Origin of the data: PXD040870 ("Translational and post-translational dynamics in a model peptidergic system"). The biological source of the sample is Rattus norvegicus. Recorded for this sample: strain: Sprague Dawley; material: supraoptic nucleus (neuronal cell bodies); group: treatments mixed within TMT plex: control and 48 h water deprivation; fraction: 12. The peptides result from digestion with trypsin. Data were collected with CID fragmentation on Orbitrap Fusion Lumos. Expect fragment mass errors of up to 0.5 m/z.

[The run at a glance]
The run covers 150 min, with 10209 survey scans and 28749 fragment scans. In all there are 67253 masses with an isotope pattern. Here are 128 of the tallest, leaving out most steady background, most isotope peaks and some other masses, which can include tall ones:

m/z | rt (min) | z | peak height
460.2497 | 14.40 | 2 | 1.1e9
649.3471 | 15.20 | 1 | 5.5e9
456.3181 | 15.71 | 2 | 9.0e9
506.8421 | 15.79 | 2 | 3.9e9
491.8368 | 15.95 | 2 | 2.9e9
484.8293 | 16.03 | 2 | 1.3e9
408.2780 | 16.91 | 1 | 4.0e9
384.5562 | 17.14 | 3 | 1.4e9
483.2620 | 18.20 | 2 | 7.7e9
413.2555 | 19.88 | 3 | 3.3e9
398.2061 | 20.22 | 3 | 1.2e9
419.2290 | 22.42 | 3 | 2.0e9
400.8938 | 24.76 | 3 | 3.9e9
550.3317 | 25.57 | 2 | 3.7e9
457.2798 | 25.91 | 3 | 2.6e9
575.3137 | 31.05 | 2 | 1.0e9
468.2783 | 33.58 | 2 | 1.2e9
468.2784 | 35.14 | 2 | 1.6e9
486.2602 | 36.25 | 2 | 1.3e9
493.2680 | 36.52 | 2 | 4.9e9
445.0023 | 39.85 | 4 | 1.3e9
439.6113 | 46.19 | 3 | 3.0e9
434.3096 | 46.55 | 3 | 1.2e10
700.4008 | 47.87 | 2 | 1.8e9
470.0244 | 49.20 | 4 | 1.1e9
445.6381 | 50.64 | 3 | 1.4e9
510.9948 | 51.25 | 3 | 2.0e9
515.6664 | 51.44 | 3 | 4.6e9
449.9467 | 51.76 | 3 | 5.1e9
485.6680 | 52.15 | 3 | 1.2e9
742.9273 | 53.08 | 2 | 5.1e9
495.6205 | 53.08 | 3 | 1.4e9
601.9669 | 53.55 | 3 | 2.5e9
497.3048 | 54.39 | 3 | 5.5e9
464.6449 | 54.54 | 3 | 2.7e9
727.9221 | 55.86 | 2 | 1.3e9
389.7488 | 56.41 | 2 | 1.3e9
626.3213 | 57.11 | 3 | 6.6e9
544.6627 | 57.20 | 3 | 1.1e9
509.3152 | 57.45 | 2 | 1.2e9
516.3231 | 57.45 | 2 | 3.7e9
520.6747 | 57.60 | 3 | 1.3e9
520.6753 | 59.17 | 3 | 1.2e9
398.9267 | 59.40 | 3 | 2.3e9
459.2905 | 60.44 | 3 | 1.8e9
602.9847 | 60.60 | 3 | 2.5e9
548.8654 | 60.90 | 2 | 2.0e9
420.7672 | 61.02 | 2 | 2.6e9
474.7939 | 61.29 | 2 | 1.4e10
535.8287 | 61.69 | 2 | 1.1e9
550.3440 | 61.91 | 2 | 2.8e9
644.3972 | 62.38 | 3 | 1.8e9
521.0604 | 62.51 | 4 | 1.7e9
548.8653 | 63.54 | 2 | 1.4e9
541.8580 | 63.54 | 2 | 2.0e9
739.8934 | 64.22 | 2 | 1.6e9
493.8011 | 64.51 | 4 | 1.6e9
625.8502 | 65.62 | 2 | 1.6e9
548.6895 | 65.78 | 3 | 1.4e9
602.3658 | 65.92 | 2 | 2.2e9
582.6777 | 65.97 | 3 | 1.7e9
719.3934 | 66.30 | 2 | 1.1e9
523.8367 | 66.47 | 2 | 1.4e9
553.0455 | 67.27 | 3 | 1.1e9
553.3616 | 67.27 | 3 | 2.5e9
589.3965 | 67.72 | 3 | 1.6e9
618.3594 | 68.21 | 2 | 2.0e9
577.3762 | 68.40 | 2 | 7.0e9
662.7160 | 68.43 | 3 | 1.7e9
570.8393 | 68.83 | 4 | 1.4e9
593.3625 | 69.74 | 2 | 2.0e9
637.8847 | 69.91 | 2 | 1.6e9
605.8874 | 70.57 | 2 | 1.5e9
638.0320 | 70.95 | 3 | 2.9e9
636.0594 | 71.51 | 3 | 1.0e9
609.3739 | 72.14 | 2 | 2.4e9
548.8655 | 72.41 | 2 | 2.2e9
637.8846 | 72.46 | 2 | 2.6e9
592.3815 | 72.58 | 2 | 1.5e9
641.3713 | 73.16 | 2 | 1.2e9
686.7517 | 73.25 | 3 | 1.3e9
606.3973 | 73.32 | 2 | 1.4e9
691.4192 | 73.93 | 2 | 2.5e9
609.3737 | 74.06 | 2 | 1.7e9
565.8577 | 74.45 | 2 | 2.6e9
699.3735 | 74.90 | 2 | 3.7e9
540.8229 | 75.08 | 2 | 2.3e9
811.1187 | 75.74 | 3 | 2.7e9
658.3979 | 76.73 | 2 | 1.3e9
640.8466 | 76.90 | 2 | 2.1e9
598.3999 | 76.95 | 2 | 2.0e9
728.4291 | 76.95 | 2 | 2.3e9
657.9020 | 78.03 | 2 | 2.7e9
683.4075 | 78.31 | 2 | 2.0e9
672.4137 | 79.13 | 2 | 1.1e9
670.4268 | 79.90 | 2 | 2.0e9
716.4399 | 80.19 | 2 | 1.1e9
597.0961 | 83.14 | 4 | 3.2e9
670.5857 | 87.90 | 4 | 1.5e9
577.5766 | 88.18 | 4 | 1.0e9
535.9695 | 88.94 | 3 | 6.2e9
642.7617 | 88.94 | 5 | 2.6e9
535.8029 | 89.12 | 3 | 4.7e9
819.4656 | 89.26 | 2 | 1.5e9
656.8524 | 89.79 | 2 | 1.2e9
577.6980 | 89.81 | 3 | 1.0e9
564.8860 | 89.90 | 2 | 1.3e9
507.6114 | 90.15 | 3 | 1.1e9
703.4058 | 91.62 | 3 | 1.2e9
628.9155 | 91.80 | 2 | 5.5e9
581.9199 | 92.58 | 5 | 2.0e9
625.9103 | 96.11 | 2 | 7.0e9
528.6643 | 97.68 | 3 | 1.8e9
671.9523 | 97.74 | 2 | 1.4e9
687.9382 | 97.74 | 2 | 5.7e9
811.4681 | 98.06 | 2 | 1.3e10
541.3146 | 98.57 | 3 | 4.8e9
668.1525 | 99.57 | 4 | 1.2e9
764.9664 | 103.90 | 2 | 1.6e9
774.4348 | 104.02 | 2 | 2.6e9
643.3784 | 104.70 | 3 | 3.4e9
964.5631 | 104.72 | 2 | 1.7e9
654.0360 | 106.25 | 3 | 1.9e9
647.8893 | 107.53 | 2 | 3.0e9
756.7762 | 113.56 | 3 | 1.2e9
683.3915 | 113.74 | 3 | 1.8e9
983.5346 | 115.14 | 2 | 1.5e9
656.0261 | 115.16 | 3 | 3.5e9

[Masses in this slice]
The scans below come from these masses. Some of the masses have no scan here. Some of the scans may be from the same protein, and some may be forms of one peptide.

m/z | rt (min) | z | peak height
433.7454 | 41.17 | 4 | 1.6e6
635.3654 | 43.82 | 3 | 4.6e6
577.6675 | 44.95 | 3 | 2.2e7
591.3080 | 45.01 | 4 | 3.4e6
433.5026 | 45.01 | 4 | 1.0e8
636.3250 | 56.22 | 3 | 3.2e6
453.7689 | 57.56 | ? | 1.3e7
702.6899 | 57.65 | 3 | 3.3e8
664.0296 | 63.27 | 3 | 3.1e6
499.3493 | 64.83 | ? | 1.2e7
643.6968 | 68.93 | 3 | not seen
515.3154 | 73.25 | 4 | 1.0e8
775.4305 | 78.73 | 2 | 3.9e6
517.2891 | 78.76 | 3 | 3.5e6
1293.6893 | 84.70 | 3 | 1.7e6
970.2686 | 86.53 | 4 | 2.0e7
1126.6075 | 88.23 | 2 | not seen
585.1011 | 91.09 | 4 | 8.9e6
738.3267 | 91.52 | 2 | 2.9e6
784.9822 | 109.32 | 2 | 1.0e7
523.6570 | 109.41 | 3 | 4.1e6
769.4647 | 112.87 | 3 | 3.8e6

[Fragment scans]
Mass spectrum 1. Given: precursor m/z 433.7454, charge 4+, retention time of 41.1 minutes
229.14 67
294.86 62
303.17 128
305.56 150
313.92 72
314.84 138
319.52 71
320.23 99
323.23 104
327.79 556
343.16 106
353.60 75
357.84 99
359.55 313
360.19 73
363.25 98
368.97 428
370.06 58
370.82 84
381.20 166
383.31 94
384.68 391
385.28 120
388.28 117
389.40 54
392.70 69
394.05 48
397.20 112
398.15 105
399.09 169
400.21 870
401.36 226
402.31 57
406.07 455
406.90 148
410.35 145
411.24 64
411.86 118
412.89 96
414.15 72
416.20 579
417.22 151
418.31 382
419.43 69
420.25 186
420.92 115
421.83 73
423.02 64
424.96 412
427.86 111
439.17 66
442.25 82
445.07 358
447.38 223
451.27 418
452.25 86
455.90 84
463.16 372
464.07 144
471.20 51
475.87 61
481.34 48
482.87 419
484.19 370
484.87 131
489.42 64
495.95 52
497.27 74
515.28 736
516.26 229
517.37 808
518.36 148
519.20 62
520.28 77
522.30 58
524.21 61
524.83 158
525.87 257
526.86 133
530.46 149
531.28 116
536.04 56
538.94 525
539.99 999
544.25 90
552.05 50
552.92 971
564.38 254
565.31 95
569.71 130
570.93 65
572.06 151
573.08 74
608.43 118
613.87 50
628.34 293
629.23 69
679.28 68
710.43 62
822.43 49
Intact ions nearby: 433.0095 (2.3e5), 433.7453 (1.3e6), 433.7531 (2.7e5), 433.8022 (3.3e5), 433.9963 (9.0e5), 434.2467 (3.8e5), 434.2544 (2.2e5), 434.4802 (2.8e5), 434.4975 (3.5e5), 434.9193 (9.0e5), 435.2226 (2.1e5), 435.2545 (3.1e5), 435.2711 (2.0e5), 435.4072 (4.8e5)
Peak labels:
- 229.14: y2-17
- 314.84: y6^2
- 327.79: b3^2
- 343.16: y3
- 368.97: b8^3
- 383.31: y7^2 or y4-17
- 384.68: b4^2
- 400.21: y4
- 401.36: y4 iso1
- 406.07: y12^3
- 411.86: y8^2
- 418.31: b1
- 419.43: b1 iso1
- 420.25: b5^2
- 445.07: b10^3
- 447.38: y9^2
- 455.90: b6^2
- 482.87: y10^2
- 484.19: b7^2
- 489.42: a2
- 497.27: y5-18
- 515.28: y5
- 516.26: y5 iso1
- 517.37: b2
- 518.36: b2 iso1
- 539.99: y11^2
- 552.92: b8^2
- 608.43: y12^2
- 628.34: y6
- 629.23: y6 iso1
- 822.43: y8
Putative peptide: (tmtpro)-LVHNAAGHLN(deam)GPAR
ID confidence: 0.98
Close rivals: nothing close
Source protein: WD repeat and FYVE domain-containing protein 3 (Wdfy3, A0A8I6A7K7)

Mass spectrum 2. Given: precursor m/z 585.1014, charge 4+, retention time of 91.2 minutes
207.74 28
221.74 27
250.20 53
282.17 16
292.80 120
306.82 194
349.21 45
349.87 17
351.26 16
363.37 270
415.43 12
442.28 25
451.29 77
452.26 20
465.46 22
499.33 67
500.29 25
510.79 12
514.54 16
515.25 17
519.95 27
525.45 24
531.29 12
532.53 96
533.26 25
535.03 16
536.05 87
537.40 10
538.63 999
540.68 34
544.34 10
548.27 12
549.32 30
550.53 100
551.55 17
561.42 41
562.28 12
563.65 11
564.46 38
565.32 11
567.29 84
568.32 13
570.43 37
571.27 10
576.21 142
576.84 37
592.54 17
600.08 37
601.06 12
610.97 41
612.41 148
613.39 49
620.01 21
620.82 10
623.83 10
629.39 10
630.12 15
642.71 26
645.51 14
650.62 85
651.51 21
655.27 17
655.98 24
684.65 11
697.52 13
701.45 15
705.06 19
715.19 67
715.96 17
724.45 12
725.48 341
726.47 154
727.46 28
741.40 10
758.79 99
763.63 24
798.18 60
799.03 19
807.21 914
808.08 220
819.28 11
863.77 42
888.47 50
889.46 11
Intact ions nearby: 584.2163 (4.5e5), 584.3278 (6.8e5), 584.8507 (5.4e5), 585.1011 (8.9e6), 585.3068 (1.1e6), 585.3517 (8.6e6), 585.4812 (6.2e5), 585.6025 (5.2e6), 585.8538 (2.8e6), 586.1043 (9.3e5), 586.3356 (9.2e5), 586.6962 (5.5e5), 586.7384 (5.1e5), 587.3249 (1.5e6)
Peak labels:
- 306.82: b3^2
- 363.37: b4^2
- 442.28: b1
- 451.29: y1
- 452.26: y1 iso1
- 499.33: b2
- 500.29: b2 iso1
- 532.53: y12-18^3
- 538.63: y12^3
- 550.53: y7^2
- 564.46: y2
- 565.32: y2 iso1
- 576.21: y13^3
- 600.08: y8^2
- 612.41: b3
- 613.39: b3 iso1
- 620.01: b9^2
- 650.62: y9^2
- 715.19: y10^2
- 725.48: b4
- 726.47: b4 iso1
- 758.79: y11^2
- 807.21: y12^2
- 863.77: y13^2
Putative peptide: (tmtpro)-HGLLPSETVAVVEHIK(tmtpro)
ID confidence: 0.99
Close rivals: nothing close
Source protein: Pyridoxal phosphate homeostasis protein (Plpbp, A0ABK0LN13)

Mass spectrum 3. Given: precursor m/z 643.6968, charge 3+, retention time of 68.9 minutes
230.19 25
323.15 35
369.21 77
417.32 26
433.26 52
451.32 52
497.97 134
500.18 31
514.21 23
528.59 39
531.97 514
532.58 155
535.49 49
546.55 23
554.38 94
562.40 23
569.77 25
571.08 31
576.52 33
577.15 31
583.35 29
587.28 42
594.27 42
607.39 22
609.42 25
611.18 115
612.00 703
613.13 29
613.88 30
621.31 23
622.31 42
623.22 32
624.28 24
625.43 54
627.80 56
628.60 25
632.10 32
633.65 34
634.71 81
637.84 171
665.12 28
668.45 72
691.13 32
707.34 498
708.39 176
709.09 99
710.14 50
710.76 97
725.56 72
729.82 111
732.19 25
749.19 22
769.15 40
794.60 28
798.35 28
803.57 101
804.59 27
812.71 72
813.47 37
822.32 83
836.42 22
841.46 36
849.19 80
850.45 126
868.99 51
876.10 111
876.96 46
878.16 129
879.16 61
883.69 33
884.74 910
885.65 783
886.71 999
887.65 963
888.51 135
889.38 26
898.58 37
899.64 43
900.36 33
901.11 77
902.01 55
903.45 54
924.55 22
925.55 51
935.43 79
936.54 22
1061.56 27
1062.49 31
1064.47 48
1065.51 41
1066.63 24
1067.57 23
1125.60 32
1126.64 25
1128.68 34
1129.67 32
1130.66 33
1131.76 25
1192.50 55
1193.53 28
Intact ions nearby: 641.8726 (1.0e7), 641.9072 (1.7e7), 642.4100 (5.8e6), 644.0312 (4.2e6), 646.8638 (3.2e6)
Peak labels:
- 497.97: b3^2
- 532.58: y9^2
- 554.38: b4^2
- 594.27: y5
- 612.00: b5^2
- 637.84: precursor-18^3
- 707.34: y6
- 708.39: y6 iso1
- 803.57: b9-18^2
- 822.32: y7
- 878.16: b10^2
- 935.43: y8
- 936.54: y8 iso1
- 1064.47: y9
- 1065.51: y9 iso1
- 1192.50: y10
- 1193.53: y10 iso1
Putative peptide: (tmtpro)-K(tmtpro)QELDLNSSMR
ID confidence: 0.99
Close rivals: nothing close
Source protein: Protein PALS1 (Pals1, B4F7E7)

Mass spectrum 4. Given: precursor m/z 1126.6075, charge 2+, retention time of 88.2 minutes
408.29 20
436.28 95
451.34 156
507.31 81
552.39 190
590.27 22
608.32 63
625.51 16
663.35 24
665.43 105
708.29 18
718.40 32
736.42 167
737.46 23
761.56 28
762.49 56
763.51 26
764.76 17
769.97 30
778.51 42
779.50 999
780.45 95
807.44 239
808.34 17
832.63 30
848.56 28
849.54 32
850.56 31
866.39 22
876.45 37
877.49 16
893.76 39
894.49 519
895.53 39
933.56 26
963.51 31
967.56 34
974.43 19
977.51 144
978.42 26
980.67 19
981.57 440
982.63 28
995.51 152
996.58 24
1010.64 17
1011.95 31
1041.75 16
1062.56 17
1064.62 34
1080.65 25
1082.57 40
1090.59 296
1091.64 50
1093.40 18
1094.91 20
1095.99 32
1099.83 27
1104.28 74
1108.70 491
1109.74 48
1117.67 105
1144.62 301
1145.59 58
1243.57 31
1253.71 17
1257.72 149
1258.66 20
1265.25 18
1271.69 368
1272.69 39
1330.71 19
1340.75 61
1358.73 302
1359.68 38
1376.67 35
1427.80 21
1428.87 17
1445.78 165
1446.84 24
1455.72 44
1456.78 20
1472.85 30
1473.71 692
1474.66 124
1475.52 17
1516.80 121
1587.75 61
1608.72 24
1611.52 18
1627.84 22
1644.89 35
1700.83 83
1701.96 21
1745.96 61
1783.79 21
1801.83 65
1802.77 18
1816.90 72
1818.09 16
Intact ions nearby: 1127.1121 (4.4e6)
Peak labels:
- 408.29: a1
- 436.28: b1
- 451.34: y1
- 507.31: b2
- 552.39: y2
- 590.27: b3-18
- 608.32: b3
- 665.43: y3
- 718.40: b4-18
- 736.42: b4
- 737.46: b4 iso1
- 761.56: y4-18
- 762.49: y4-17
- 763.51: y4-17 iso1
- 779.50: y4
- 780.45: y4 iso1
- 807.44: b5
- 808.34: b5 iso1
- 866.39: a6
- 894.49: y5 or b6
- 963.51: y6-18
- 967.56: a7
- 977.51: b7-18
- 981.57: y6
- 982.63: y6 iso1
- 995.51: b7
- 996.58: b7 iso1
- 1080.65: a8
- 1090.59: b8-18
- 1108.70: b8
- 1109.74: b8 iso1
- 1117.67: precursor-18^2
- 1144.62: y7
- 1145.59: y7 iso1
- 1257.72: y8
- 1258.66: y8 iso1
- 1271.69: b9
- 1272.69: b9 iso1
- 1358.73: y9
- 1359.68: y9 iso1
- 1427.80: y10-18
- 1428.87: y10-18 iso1
- 1445.78: y10
- 1446.84: y10 iso1
- 1455.72: b11-18
- 1473.71: b11
- 1474.66: b11 iso1
- 1516.80: y11
- 1587.75: b12
- 1627.84: y12-17
- 1644.89: y12
- 1700.83: b13
- 1701.96: b13 iso1
- 1745.96: y13
- 1801.83: b14
- 1802.77: b14 iso1
- 1816.90: y14
- 1818.09: y14 iso1
Putative peptide: (tmtpro)-MATQASTLYSN(deam)NITK(tmtpro)
ID confidence: 0.95
Close rivals: nothing close
Source protein: proton-translocating NAD(P)(+) transhydrogenase (Nnt, A0A8I6A0P0)

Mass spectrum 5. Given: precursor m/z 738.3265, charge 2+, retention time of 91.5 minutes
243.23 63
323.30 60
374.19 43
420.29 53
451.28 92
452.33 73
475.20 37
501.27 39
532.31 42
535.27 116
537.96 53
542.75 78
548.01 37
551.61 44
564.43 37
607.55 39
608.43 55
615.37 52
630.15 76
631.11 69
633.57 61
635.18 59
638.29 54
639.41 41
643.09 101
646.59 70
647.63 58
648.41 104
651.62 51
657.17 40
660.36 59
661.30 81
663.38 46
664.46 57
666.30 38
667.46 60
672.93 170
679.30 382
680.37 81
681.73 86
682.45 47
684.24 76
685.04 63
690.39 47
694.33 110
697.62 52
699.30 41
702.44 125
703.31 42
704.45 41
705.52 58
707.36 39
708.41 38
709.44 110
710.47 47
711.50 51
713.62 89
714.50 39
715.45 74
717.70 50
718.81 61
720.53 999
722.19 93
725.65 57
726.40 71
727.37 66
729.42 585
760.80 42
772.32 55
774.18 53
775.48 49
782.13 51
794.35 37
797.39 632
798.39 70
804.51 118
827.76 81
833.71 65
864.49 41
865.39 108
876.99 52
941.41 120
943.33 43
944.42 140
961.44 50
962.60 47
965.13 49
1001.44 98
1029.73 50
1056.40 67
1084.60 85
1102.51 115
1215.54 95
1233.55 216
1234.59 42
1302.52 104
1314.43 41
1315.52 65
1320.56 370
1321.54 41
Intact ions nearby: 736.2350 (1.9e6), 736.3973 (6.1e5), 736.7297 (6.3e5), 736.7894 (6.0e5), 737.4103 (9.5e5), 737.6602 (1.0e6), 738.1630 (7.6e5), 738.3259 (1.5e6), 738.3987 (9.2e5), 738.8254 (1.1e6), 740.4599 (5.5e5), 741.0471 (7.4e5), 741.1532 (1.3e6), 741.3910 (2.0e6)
Peak labels:
- 243.23: y2
- 374.19: y3
- 420.29: b1
- 475.20: y4
- 532.31: y5
- 535.27: b2
- 661.30: y6-18
- 679.30: y6
- 680.37: y6 iso1
- 682.45: b3
- 729.42: precursor-18^2
- 794.35: y7
- 797.39: b4
- 798.39: b4 iso1
- 941.41: y8
- 944.42: b5
- 1001.44: b6
- 1056.40: y9
- 1084.60: b7-18
- 1102.51: b7
- 1215.54: b8-18
- 1233.55: b8
- 1234.59: b8 iso1
- 1302.52: b9-18
- 1320.56: b9
- 1321.54: b9 iso1
Putative peptide: (tmtpro)-DDFDFGTMSH
ID confidence: 0.99
Close rivals: nothing close
Source protein: proton-translocating NAD(P)(+) transhydrogenase (Nnt, A0A8I6A0P0)

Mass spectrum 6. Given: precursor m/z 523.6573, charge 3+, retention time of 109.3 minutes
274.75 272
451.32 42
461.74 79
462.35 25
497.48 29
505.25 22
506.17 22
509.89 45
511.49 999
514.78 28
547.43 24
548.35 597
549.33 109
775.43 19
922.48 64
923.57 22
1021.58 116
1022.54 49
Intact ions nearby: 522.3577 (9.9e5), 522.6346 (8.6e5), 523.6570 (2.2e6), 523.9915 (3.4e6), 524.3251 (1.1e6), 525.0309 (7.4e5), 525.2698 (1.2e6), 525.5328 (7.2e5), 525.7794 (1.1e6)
Peak labels:
- 274.75: y2^2
- 451.32: y1
- 461.74: b5^2
- 511.49: b6^2
- 547.43: b2
- 548.35: y2
- 549.33: y2 iso1
- 775.43: b4
- 922.48: b5
- 923.57: b5 iso1
- 1021.58: b6
Putative peptide: (tmtpro)-ELLDFVPK(tmtpro)
ID confidence: 0.99
Close rivals: nothing close
Source protein: Ankyrin 1 (Ank1, A0A8I5ZJ94)

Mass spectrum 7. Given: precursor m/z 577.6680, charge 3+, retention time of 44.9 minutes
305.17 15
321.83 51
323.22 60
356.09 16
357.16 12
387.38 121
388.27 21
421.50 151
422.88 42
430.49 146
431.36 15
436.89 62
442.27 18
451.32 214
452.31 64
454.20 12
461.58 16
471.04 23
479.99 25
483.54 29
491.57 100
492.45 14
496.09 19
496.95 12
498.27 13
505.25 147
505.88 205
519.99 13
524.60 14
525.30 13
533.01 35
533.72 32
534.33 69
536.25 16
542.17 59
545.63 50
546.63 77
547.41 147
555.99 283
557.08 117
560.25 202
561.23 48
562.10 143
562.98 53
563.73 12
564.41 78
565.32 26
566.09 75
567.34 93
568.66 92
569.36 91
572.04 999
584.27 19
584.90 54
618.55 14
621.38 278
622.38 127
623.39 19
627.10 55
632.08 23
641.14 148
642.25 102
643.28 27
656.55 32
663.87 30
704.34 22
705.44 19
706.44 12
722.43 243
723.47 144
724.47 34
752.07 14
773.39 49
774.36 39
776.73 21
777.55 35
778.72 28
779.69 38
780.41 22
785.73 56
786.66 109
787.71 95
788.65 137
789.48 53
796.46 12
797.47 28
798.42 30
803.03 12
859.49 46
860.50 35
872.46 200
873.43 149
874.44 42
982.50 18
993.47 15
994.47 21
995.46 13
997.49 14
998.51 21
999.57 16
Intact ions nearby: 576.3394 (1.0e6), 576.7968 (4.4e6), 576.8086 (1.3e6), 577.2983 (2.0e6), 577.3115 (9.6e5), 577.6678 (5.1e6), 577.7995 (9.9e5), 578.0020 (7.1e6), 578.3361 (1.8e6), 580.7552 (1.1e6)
Peak labels:
- 387.38: b4^2
- 430.49: y5^2
- 451.32: y1
- 452.31: y1 iso1
- 505.25: b6^2
- 555.99: b7^2
- 564.41: y2
- 565.32: y2 iso1
- 572.04: precursor-18^3
- 621.38: y3
- 622.38: y3 iso1
- 641.14: b9^2
- 722.43: y4
- 723.47: y4 iso1
- 773.39: b4
- 859.49: y5
- 872.46: b5
Putative peptide: (tmtpro)-HAEMVHTGLK(tmtpro)
ID confidence: 0.99
Close rivals: nothing close
Source protein: Adenylyl cyclase-associated protein 1 (Cap1, Q08163)

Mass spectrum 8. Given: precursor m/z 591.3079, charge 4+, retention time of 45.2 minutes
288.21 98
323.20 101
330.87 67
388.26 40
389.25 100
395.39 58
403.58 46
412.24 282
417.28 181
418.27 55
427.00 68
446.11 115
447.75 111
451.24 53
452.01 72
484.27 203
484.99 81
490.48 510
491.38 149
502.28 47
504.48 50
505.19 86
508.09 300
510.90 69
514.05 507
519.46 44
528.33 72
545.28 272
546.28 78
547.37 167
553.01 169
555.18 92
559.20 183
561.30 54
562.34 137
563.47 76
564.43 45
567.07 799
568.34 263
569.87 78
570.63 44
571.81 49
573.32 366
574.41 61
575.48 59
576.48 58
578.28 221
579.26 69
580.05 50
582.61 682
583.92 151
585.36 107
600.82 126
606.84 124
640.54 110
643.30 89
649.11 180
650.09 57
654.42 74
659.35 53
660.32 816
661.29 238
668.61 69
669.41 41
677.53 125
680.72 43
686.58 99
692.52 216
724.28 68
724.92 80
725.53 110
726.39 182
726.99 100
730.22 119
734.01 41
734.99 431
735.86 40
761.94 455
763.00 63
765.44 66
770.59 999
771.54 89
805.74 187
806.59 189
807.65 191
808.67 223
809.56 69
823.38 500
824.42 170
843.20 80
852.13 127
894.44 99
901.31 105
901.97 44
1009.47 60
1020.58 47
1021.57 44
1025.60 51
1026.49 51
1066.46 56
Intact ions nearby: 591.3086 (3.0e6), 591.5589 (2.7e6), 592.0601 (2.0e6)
Peak labels:
- 288.21: y2
- 412.24: y6^2
- 417.28: y3
- 418.27: y3 iso1
- 447.75: y7^2
- 490.48: b11^3
- 514.05: b12^3
- 545.28: y4
- 546.28: y4 iso1
- 561.30: b2
- 606.84: b14^3
- 649.11: b9^2
- 654.42: y11^2
- 660.32: y5
- 661.29: y5 iso1
- 677.53: b10^2
- 734.99: b11^2
- 770.59: b12^2
- 823.38: y6
- 824.42: y6 iso1
- 852.13: b13^2
- 894.44: y7
- 1009.47: y8
- 1066.46: y9
Putative peptide: QK(tmtpro)QASHAQLGDAYDQEIR
ID confidence: 0.99
Close rivals: nothing close
Source protein: Neurofilament medium polypeptide (Nefm, P12839)

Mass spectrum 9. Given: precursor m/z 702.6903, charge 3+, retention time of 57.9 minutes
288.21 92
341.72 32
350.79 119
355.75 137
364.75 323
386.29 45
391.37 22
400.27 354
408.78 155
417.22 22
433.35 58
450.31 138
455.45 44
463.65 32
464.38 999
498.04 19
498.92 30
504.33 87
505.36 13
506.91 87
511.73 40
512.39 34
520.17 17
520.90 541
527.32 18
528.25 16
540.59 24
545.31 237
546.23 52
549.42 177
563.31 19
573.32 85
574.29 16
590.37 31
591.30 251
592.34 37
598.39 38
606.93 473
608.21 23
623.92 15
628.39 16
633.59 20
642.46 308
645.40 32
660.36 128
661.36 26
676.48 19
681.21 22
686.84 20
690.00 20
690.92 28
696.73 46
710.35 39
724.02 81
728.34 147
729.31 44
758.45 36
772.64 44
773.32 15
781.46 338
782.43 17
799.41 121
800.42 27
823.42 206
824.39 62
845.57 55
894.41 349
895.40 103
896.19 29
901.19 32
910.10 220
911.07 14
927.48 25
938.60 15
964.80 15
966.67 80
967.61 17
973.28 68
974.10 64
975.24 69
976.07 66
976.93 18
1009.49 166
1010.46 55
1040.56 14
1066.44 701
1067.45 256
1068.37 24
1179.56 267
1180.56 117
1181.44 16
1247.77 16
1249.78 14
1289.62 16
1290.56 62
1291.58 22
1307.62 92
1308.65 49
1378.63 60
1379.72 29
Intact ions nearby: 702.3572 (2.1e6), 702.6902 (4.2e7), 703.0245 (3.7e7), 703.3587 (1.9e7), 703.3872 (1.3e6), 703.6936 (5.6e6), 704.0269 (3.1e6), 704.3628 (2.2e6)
Relative to scan 8, the neutral mass is about 256.15 Da lighter. Recurring here: scan 8's y2, y3, y4, y5, y6, y7, y8 and y9. Moved by the same mass, divided by the ion's charge: scan 8's b9^2 to 520.90 (b7^2 here), b10^2 to 549.42 (b8^2 here), b11^2 to 606.93 (b9^2 here), b12^2 to 642.46 (b10^2 here), b13^2 to 724.02 (b11^2 here).
Peak labels:
- 288.21: y2
- 364.75: b4^2
- 400.27: b5^2
- 417.22: y3
- 433.35: b1
- 464.38: b6^2
- 504.33: b2
- 505.36: b2 iso1
- 520.90: b7^2
- 545.31: y4
- 546.23: y4 iso1
- 549.42: b8^2
- 573.32: b3-18
- 574.29: b3-18 iso1
- 590.37: y10^2
- 591.30: b3
- 592.34: b3 iso1
- 606.93: b9^2
- 642.46: b10^2
- 660.36: y5
- 661.36: y5 iso1
- 690.00: y12^2
- 710.35: b4-18
- 724.02: b11^2
- 728.34: b4
- 729.31: b4 iso1
- 758.45: y13^2
- 781.46: b12^2 or b5-18
- 799.41: b5
- 800.42: b5 iso1
- 823.42: y6
- 824.39: y6 iso1
- 845.57: b13^2
- 894.41: y7
- 895.40: y7 iso1
- 910.10: b14^2
- 927.48: b6
- 966.67: b15^2
- 1009.49: y8
- 1010.46: y8 iso1
- 1040.56: b7
- 1066.44: y9
- 1067.45: y9 iso1
- 1179.56: y10
- 1180.56: y10 iso1
- 1290.56: y11-17
- 1291.58: y11-17 iso1
- 1307.62: y11
- 1308.65: y11 iso1
- 1378.63: y12
- 1379.72: y12 iso1
Putative peptide: (tmtpro)-QASHAQLGDAYDQEIR
ID confidence: 0.99
Close rivals: nothing close
Source protein: Neurofilament medium polypeptide (Nefm, P12839)

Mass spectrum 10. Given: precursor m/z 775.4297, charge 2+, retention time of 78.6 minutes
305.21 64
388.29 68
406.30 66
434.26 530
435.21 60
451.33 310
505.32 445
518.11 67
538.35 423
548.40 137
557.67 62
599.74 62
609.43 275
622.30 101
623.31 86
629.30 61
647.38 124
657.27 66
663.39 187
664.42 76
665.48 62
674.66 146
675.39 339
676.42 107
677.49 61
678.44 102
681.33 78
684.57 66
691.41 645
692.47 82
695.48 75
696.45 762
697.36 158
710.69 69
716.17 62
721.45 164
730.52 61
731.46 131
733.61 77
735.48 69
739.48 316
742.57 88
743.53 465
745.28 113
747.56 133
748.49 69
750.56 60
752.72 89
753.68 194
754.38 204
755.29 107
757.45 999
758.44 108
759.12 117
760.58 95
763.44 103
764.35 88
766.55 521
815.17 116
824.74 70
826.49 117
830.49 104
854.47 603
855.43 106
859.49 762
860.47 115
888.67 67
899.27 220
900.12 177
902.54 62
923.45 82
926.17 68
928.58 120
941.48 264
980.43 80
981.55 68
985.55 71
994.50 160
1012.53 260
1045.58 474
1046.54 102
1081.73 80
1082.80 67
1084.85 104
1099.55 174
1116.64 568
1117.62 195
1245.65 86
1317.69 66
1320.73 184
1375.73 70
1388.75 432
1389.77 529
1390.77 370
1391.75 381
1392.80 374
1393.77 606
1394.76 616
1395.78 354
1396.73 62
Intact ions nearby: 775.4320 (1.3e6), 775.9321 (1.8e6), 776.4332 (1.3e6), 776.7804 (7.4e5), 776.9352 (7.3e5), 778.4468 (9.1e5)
Peak labels:
- 406.30: a1
- 434.26: b1
- 435.21: b1 iso1
- 451.33: y1
- 505.32: b2
- 538.35: y2
- 609.43: y3
- 663.39: a3
- 678.44: y4-18
- 691.41: b3
- 692.47: b3 iso1
- 696.45: y4
- 697.36: y4 iso1
- 766.55: precursor-18^2
- 826.49: a4
- 854.47: b4
- 855.43: b4 iso1
- 859.49: y5
- 860.47: y5 iso1
- 923.45: b5-18
- 941.48: b5
- 994.50: b6-18
- 1012.53: b6
- 1045.58: y6
- 1046.54: y6 iso1
- 1099.55: b7
- 1116.64: y7
- 1117.62: y7 iso1
Putative peptide: (tmtpro)-EAWYSASK(tmtpro)
ID confidence: 0.99
Close rivals: nothing close
Source protein: WD repeat and FYVE domain-containing protein 3 (Wdfy3, A0A8I6A7K7)

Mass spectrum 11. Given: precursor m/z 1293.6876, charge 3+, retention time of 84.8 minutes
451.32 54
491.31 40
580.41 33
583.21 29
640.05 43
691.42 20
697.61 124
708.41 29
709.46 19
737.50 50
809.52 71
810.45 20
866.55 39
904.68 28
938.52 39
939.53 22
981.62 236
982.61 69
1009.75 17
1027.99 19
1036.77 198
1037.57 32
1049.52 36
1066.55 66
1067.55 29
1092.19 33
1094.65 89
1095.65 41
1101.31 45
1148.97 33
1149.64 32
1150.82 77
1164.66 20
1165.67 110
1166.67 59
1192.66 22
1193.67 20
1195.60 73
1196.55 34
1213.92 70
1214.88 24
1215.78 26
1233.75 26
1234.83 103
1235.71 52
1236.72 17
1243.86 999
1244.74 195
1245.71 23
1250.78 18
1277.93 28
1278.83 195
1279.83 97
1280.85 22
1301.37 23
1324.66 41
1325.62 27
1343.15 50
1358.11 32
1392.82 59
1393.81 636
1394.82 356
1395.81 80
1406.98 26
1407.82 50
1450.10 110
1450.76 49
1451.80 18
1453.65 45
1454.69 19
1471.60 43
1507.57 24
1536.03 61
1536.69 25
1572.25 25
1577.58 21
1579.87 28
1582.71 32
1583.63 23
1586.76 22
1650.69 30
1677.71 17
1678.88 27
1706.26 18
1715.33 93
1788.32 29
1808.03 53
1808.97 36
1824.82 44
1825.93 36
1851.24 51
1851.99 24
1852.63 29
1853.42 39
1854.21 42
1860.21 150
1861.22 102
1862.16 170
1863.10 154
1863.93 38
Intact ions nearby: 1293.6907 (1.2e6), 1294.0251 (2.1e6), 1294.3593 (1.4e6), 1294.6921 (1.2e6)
Peak labels:
- 451.32: y1
- 491.31: b3^2
- 580.41: y2
- 697.61: b7^2
- 708.41: y3
- 737.50: b1
- 809.52: y4
- 810.45: y4 iso1
- 866.55: b2
- 904.68: b11^2
- 938.52: y5
- 939.53: y5 iso1
- 981.62: b3
- 982.61: b3 iso1
- 1036.77: y12^2
- 1049.52: y6-17
- 1066.55: y6
- 1067.55: y6 iso1
- 1094.65: b4
- 1095.65: b4 iso1
- 1150.82: y14^2
- 1165.67: b5
- 1166.67: b5 iso1
- 1195.60: y7
- 1196.55: y7 iso1
- 1234.83: y16-18^2
- 1243.86: y16^2
- 1278.83: b6
- 1279.83: b6 iso1
- 1301.37: y17^2
- 1324.66: y8
- 1325.62: y8 iso1
- 1393.81: b7
- 1394.82: b7 iso1
- 1450.10: y20^2
- 1450.76: b8
- 1451.80: b8 iso1
- 1453.65: y9
- 1454.69: y9 iso1
- 1579.87: b9
- 1582.71: y10
- 1583.63: y10 iso1
- 1678.88: b10
- 1715.33: b22^2
- 1808.03: b11
- 1808.97: b11 iso1
Putative peptide: (tmtpro)-K(tmtpro)EDIAIN(deam)GEVEGK(tmtpro)EEEEQETQEK(tmtpro)
ID confidence: 0.99
Close rivals: nothing close
Source protein: Neurofilament medium polypeptide (Nefm, P12839)

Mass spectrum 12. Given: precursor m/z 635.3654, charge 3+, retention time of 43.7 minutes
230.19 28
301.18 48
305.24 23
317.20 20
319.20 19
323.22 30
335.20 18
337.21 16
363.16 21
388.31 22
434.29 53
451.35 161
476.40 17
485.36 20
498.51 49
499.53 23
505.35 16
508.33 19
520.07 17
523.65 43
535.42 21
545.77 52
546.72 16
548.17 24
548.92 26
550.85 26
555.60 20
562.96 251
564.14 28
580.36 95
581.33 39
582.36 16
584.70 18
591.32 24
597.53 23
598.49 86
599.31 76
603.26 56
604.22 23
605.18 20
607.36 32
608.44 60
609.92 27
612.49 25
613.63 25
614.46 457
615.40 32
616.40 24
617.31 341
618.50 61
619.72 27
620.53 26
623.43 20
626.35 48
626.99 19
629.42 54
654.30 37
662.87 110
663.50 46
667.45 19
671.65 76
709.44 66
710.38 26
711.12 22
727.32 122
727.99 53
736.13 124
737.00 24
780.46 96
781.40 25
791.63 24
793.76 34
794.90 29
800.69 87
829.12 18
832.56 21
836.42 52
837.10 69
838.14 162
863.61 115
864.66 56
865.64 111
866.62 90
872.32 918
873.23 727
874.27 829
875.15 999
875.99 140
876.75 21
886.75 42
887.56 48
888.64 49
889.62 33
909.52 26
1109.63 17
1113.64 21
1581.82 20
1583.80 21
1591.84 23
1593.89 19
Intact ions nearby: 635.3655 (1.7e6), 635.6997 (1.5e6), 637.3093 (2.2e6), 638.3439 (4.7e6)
Peak labels:
- 451.35: y1
- 562.96: b4^2
- 580.36: y2
- 581.33: y2 iso1
- 598.49: b5^2
- 671.65: y6^2
- 709.44: y3
- 710.38: y3 iso1
- 727.32: b7^2
- 736.13: y7^2
- 780.46: y4
- 781.40: y4 iso1
- 909.52: y5
Putative peptide: (tmtpro)-EEK(tmtpro)EAEEK(tmtpro)
ID confidence: 0.90
Close rivals: nothing close
Source protein: Complexin-2 (Cplx2, P84087)

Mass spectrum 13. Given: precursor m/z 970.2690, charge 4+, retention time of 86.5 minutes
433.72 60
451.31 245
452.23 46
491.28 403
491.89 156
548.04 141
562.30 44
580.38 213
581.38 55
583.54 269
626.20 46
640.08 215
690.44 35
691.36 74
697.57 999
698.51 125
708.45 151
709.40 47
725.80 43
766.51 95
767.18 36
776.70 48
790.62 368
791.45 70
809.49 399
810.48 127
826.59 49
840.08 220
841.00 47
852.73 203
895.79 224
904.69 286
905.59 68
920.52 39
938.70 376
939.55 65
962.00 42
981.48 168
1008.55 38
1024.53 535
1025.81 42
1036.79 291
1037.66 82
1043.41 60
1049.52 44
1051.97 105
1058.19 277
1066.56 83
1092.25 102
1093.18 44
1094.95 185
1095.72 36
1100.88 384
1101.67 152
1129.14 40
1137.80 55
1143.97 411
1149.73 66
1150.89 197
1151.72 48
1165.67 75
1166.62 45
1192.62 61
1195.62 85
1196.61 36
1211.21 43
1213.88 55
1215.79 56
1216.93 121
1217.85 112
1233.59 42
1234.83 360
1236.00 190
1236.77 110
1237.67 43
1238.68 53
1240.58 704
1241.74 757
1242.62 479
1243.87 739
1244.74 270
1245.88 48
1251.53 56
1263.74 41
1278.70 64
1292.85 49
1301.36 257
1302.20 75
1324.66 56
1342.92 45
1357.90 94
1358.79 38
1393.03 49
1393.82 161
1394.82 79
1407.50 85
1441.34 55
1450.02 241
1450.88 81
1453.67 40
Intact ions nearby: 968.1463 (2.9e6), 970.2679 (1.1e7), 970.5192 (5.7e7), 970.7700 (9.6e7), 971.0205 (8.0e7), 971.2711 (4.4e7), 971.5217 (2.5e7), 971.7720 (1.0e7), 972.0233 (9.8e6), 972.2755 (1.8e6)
Relative to scan 11, the neutral mass is about 0.99 Da lighter. The peaks in common include scan 11's y5, y6, y7, y8, y9, y12^2, y14^2 and y16^2.
Peak labels:
- 451.31: y1
- 452.23: y1 iso1
- 491.28: b3^2
- 548.04: b4^2
- 580.38: y2
- 581.38: y2 iso1
- 583.54: b5^2
- 640.08: b6^2
- 690.44: y3-18
- 708.45: y3
- 709.40: y3 iso1
- 809.49: y4
- 810.48: y4 iso1
- 920.52: y5-18
- 938.70: y5
- 939.55: y5 iso1
- 1036.79: y12^2
- 1049.52: y6-17
- 1066.56: y6
- 1092.25: y13-18^2
- 1150.89: y14^2
- 1165.67: b5
- 1166.62: b5 iso1
- 1195.62: y7
- 1196.61: y7 iso1
- 1234.83: y16-18^2
- 1243.87: y16^2
- 1324.66: y8
- 1450.02: b8
- 1450.88: b8 iso1
- 1453.67: y9
Putative peptide: (tmtpro)-K(tmtpro)EDIAINGEVEGK(tmtpro)EEEEQETQEK(tmtpro)
ID confidence: 0.99
Close rivals: nothing close
Source protein: Neurofilament medium polypeptide (Nefm, P12839)

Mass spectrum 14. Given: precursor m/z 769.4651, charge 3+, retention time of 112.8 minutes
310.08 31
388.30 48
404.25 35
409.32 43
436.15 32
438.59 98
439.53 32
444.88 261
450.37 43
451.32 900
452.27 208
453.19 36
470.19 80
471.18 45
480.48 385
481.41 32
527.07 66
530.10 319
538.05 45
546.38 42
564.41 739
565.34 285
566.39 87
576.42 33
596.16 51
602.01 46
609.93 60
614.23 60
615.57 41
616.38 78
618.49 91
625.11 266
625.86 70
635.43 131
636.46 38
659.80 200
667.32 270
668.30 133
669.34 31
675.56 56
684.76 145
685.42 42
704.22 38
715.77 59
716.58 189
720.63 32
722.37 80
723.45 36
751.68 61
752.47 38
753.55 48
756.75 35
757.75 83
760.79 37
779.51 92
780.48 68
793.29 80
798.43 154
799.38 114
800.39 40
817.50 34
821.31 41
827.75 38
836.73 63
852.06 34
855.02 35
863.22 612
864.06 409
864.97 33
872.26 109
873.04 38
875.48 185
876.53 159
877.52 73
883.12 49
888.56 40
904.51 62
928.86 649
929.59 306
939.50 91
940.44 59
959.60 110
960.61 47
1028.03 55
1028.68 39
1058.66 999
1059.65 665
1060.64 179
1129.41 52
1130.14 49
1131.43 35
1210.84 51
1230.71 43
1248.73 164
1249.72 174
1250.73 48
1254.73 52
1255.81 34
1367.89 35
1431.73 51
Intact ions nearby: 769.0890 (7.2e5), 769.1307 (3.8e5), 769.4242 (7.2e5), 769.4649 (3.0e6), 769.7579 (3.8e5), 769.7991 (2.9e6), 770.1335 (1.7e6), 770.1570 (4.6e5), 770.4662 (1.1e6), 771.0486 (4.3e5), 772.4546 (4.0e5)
Peak labels:
- 404.25: b1
- 444.88: b6^2
- 451.32: y1
- 452.27: y1 iso1
- 480.48: b7^2
- 530.10: b8^2
- 546.38: y2-18
- 564.41: y2
- 565.34: y2 iso1
- 576.42: y8^2
- 618.49: b3
- 625.11: y9^2
- 635.43: y3
- 636.46: y3 iso1
- 684.76: b11^2
- 722.37: y4
- 723.45: y4 iso1
- 779.51: y5
- 793.29: b13^2
- 817.50: b5
- 863.22: b15-18^2
- 872.26: b15^2
- 888.56: b6
- 928.86: b16^2
- 939.50: y6
- 940.44: y6 iso1
- 959.60: b7
- 960.61: b7 iso1
- 1058.66: b8
- 1059.65: b8 iso1
- 1248.73: y9
- 1254.73: b10
- 1255.81: b10 iso1
- 1367.89: b11
Putative peptide: (tmtpro)-VTLAQAAVPVLC(cam)GSALK(tmtpro)
ID confidence: 0.99
Close rivals: nothing close
Source protein: Ribosome-releasing factor 2, mitochondrial (Gfm2, Q5BJP6)

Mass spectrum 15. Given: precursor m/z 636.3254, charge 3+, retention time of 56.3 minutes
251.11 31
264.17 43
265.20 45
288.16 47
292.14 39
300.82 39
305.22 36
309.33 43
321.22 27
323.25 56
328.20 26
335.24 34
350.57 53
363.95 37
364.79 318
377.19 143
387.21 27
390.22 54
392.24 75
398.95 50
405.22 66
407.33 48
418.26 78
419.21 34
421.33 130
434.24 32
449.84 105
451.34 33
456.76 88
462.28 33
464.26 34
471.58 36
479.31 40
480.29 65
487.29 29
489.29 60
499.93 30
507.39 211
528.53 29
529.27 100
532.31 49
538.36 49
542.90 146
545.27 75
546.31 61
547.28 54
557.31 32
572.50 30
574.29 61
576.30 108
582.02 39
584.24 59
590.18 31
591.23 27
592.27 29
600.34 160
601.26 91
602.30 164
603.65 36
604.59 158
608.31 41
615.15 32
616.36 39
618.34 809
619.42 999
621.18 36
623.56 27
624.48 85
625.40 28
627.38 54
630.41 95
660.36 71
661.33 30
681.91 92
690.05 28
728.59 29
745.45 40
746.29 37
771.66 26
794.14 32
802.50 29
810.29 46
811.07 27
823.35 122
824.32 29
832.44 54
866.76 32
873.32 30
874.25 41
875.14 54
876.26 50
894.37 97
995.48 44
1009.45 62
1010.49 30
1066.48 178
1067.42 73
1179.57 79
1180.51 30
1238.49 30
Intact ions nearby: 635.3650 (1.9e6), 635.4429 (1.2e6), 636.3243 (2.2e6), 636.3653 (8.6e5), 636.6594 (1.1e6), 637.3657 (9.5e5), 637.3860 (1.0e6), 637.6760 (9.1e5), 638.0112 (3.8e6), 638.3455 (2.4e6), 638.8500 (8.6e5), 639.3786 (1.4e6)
Against scan 9, this peptide measures about 199.09 Da lighter. Shared peaks include that scan's y2, y4, y5, y6, y7, y8, y9 and y10. Shifted by that mass, divided by the ion's charge: scan 9's b3 to 392.24 (b1 here), b4 to 529.27 (b2 here), b5 to 600.34 (b3 here), b6^2 to 364.79 (b4^2 here), b7^2 to 421.33 (b5^2 here).
Peak labels:
- 288.16: y2
- 364.79: b4^2
- 392.24: b1
- 421.33: b5^2
- 449.84: b6^2
- 507.39: b7^2
- 529.27: b2
- 542.90: b8^2
- 545.27: y4
- 600.34: b3
- 624.48: b9^2
- 630.41: precursor-18^3
- 660.36: y5
- 661.33: y5 iso1
- 681.91: b10^2
- 823.35: y6
- 824.32: y6 iso1
- 894.37: y7
- 1009.45: y8
- 1010.49: y8 iso1
- 1066.48: y9
- 1067.42: y9 iso1
- 1179.57: y10
- 1180.51: y10 iso1
Putative peptide: (tmtpro)-SHAQLGDAYDQEIR
ID confidence: 0.99
Close rivals: nothing close
Source protein: Neurofilament medium polypeptide (Nefm, P12839)

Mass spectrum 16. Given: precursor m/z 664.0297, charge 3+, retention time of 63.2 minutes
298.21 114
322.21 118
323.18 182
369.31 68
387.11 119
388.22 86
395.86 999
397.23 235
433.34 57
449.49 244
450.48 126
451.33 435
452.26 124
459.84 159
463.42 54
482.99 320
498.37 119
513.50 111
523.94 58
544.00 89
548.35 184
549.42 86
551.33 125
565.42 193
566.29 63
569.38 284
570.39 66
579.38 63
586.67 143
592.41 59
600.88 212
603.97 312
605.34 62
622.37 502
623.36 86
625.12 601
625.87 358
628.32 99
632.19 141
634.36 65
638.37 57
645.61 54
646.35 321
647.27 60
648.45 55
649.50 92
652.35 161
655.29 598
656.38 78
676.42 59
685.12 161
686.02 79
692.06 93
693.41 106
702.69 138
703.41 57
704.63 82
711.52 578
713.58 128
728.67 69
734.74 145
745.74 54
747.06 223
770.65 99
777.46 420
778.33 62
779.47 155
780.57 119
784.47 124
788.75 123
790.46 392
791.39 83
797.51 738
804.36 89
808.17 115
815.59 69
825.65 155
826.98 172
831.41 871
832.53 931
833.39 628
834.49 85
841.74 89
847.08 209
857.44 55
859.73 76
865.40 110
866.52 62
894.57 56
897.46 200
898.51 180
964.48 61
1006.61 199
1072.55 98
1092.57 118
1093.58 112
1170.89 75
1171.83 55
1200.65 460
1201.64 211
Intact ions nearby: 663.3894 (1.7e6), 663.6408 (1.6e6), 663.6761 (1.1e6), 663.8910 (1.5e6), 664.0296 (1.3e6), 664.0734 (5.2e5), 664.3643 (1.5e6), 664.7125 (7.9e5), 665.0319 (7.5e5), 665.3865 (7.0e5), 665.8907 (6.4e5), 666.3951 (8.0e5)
Peak labels:
- 298.21: b3
- 369.31: a4
- 395.86: y5^2
- 397.23: b4
- 433.34: y1-18
- 451.33: y1
- 452.26: y1 iso1
- 459.84: y6^2
- 498.37: b5
- 523.94: y7^2
- 548.35: y2-17
- 549.42: y2-17 iso1
- 551.33: b6-18
- 565.42: y2
- 566.29: y2 iso1
- 569.38: b6
- 570.39: b6 iso1
- 600.88: b11^2
- 603.97: y8^2
- 605.34: y3-17
- 622.37: y3
- 623.36: y3 iso1
- 638.37: b7-18
- 649.50: b12^2
- 685.12: b13^2
- 693.41: y4
- 711.52: y10^2
- 713.58: b14^2
- 747.06: y11^2
- 770.65: b15^2
- 784.47: b8
- 790.46: y5
- 791.39: y5 iso1
- 797.51: y12^2
- 847.08: y13^2
- 894.57: y14-18^2
- 1072.55: b10
- 1200.65: b11
- 1201.64: b11 iso1
Putative peptide: ALLVTASQC(cam)QQPAGNK(tmtpro)
ID confidence: 0.99
Close rivals: nothing close
Source protein: Adenylyl cyclase-associated protein 1 (Cap1, Q08163)

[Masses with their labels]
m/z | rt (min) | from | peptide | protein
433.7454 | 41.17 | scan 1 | (tmtpro)-LVHNAAGHLN(deam)GPAR | Wdfy3
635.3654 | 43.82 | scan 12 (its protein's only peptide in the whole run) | (tmtpro)-EEK(tmtpro)EAEEK(tmtpro) | Cplx2 (rests on one peptide)
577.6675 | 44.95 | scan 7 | (tmtpro)-HAEMVHTGLK(tmtpro) | Cap1
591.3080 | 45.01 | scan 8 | QK(tmtpro)QASHAQLGDAYDQEIR | Nefm
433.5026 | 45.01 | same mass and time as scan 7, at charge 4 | (tmtpro)-HAEMVHTGLK(tmtpro) | Cap1
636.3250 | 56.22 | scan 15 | (tmtpro)-SHAQLGDAYDQEIR | Nefm
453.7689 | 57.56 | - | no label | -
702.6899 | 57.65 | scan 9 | (tmtpro)-QASHAQLGDAYDQEIR | Nefm
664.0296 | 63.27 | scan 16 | ALLVTASQC(cam)QQPAGNK(tmtpro) | Cap1
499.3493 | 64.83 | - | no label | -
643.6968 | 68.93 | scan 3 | (tmtpro)-K(tmtpro)QELDLNSSMR | Pals1
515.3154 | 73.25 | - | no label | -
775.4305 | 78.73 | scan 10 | (tmtpro)-EAWYSASK(tmtpro) | Wdfy3
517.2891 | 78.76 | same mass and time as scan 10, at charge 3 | (tmtpro)-EAWYSASK(tmtpro) | Wdfy3
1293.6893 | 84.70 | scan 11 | (tmtpro)-K(tmtpro)EDIAIN(deam)GEVEGK(tmtpro)EEEEQETQEK(tmtpro) | Nefm
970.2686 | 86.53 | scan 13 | (tmtpro)-K(tmtpro)EDIAINGEVEGK(tmtpro)EEEEQETQEK(tmtpro) | Nefm
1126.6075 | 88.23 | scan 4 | (tmtpro)-MATQASTLYSN(deam)NITK(tmtpro) | Nnt
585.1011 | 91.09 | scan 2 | (tmtpro)-HGLLPSETVAVVEHIK(tmtpro) | Plpbp
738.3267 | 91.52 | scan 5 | (tmtpro)-DDFDFGTMSH | Nnt
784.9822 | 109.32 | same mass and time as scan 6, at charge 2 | (tmtpro)-ELLDFVPK(tmtpro) | Ank1
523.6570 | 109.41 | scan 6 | (tmtpro)-ELLDFVPK(tmtpro) | Ank1
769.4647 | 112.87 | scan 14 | (tmtpro)-VTLAQAAVPVLC(cam)GSALK(tmtpro) | Gfm2

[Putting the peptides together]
- Scans 1 and 10: 2 peptides of WD repeat and FYVE domain-containing protein 3 (Wdfy3, A0A8I6A7K7). These scans cover residues 1368-1381 and 2831-2838 of its 3525 residues.
- Scans 4 and 5: 2 peptides of proton-translocating NAD(P)(+) transhydrogenase (Nnt, A0A8I6A0P0). These scans cover residues 435-449 and 467-476 of its 1141 residues.
- Scans 7 and 16: 2 peptides of Adenylyl cyclase-associated protein 1 (Cap1, Q08163). These scans cover residues 71-80 and 84-99 of its 474 residues.
- Scans 8, 9, 11, 13 and 15: 4 peptides of Neurofilament medium polypeptide (Nefm, P12839). These scans cover residues 137-154 and 727-749 of its 846 residues.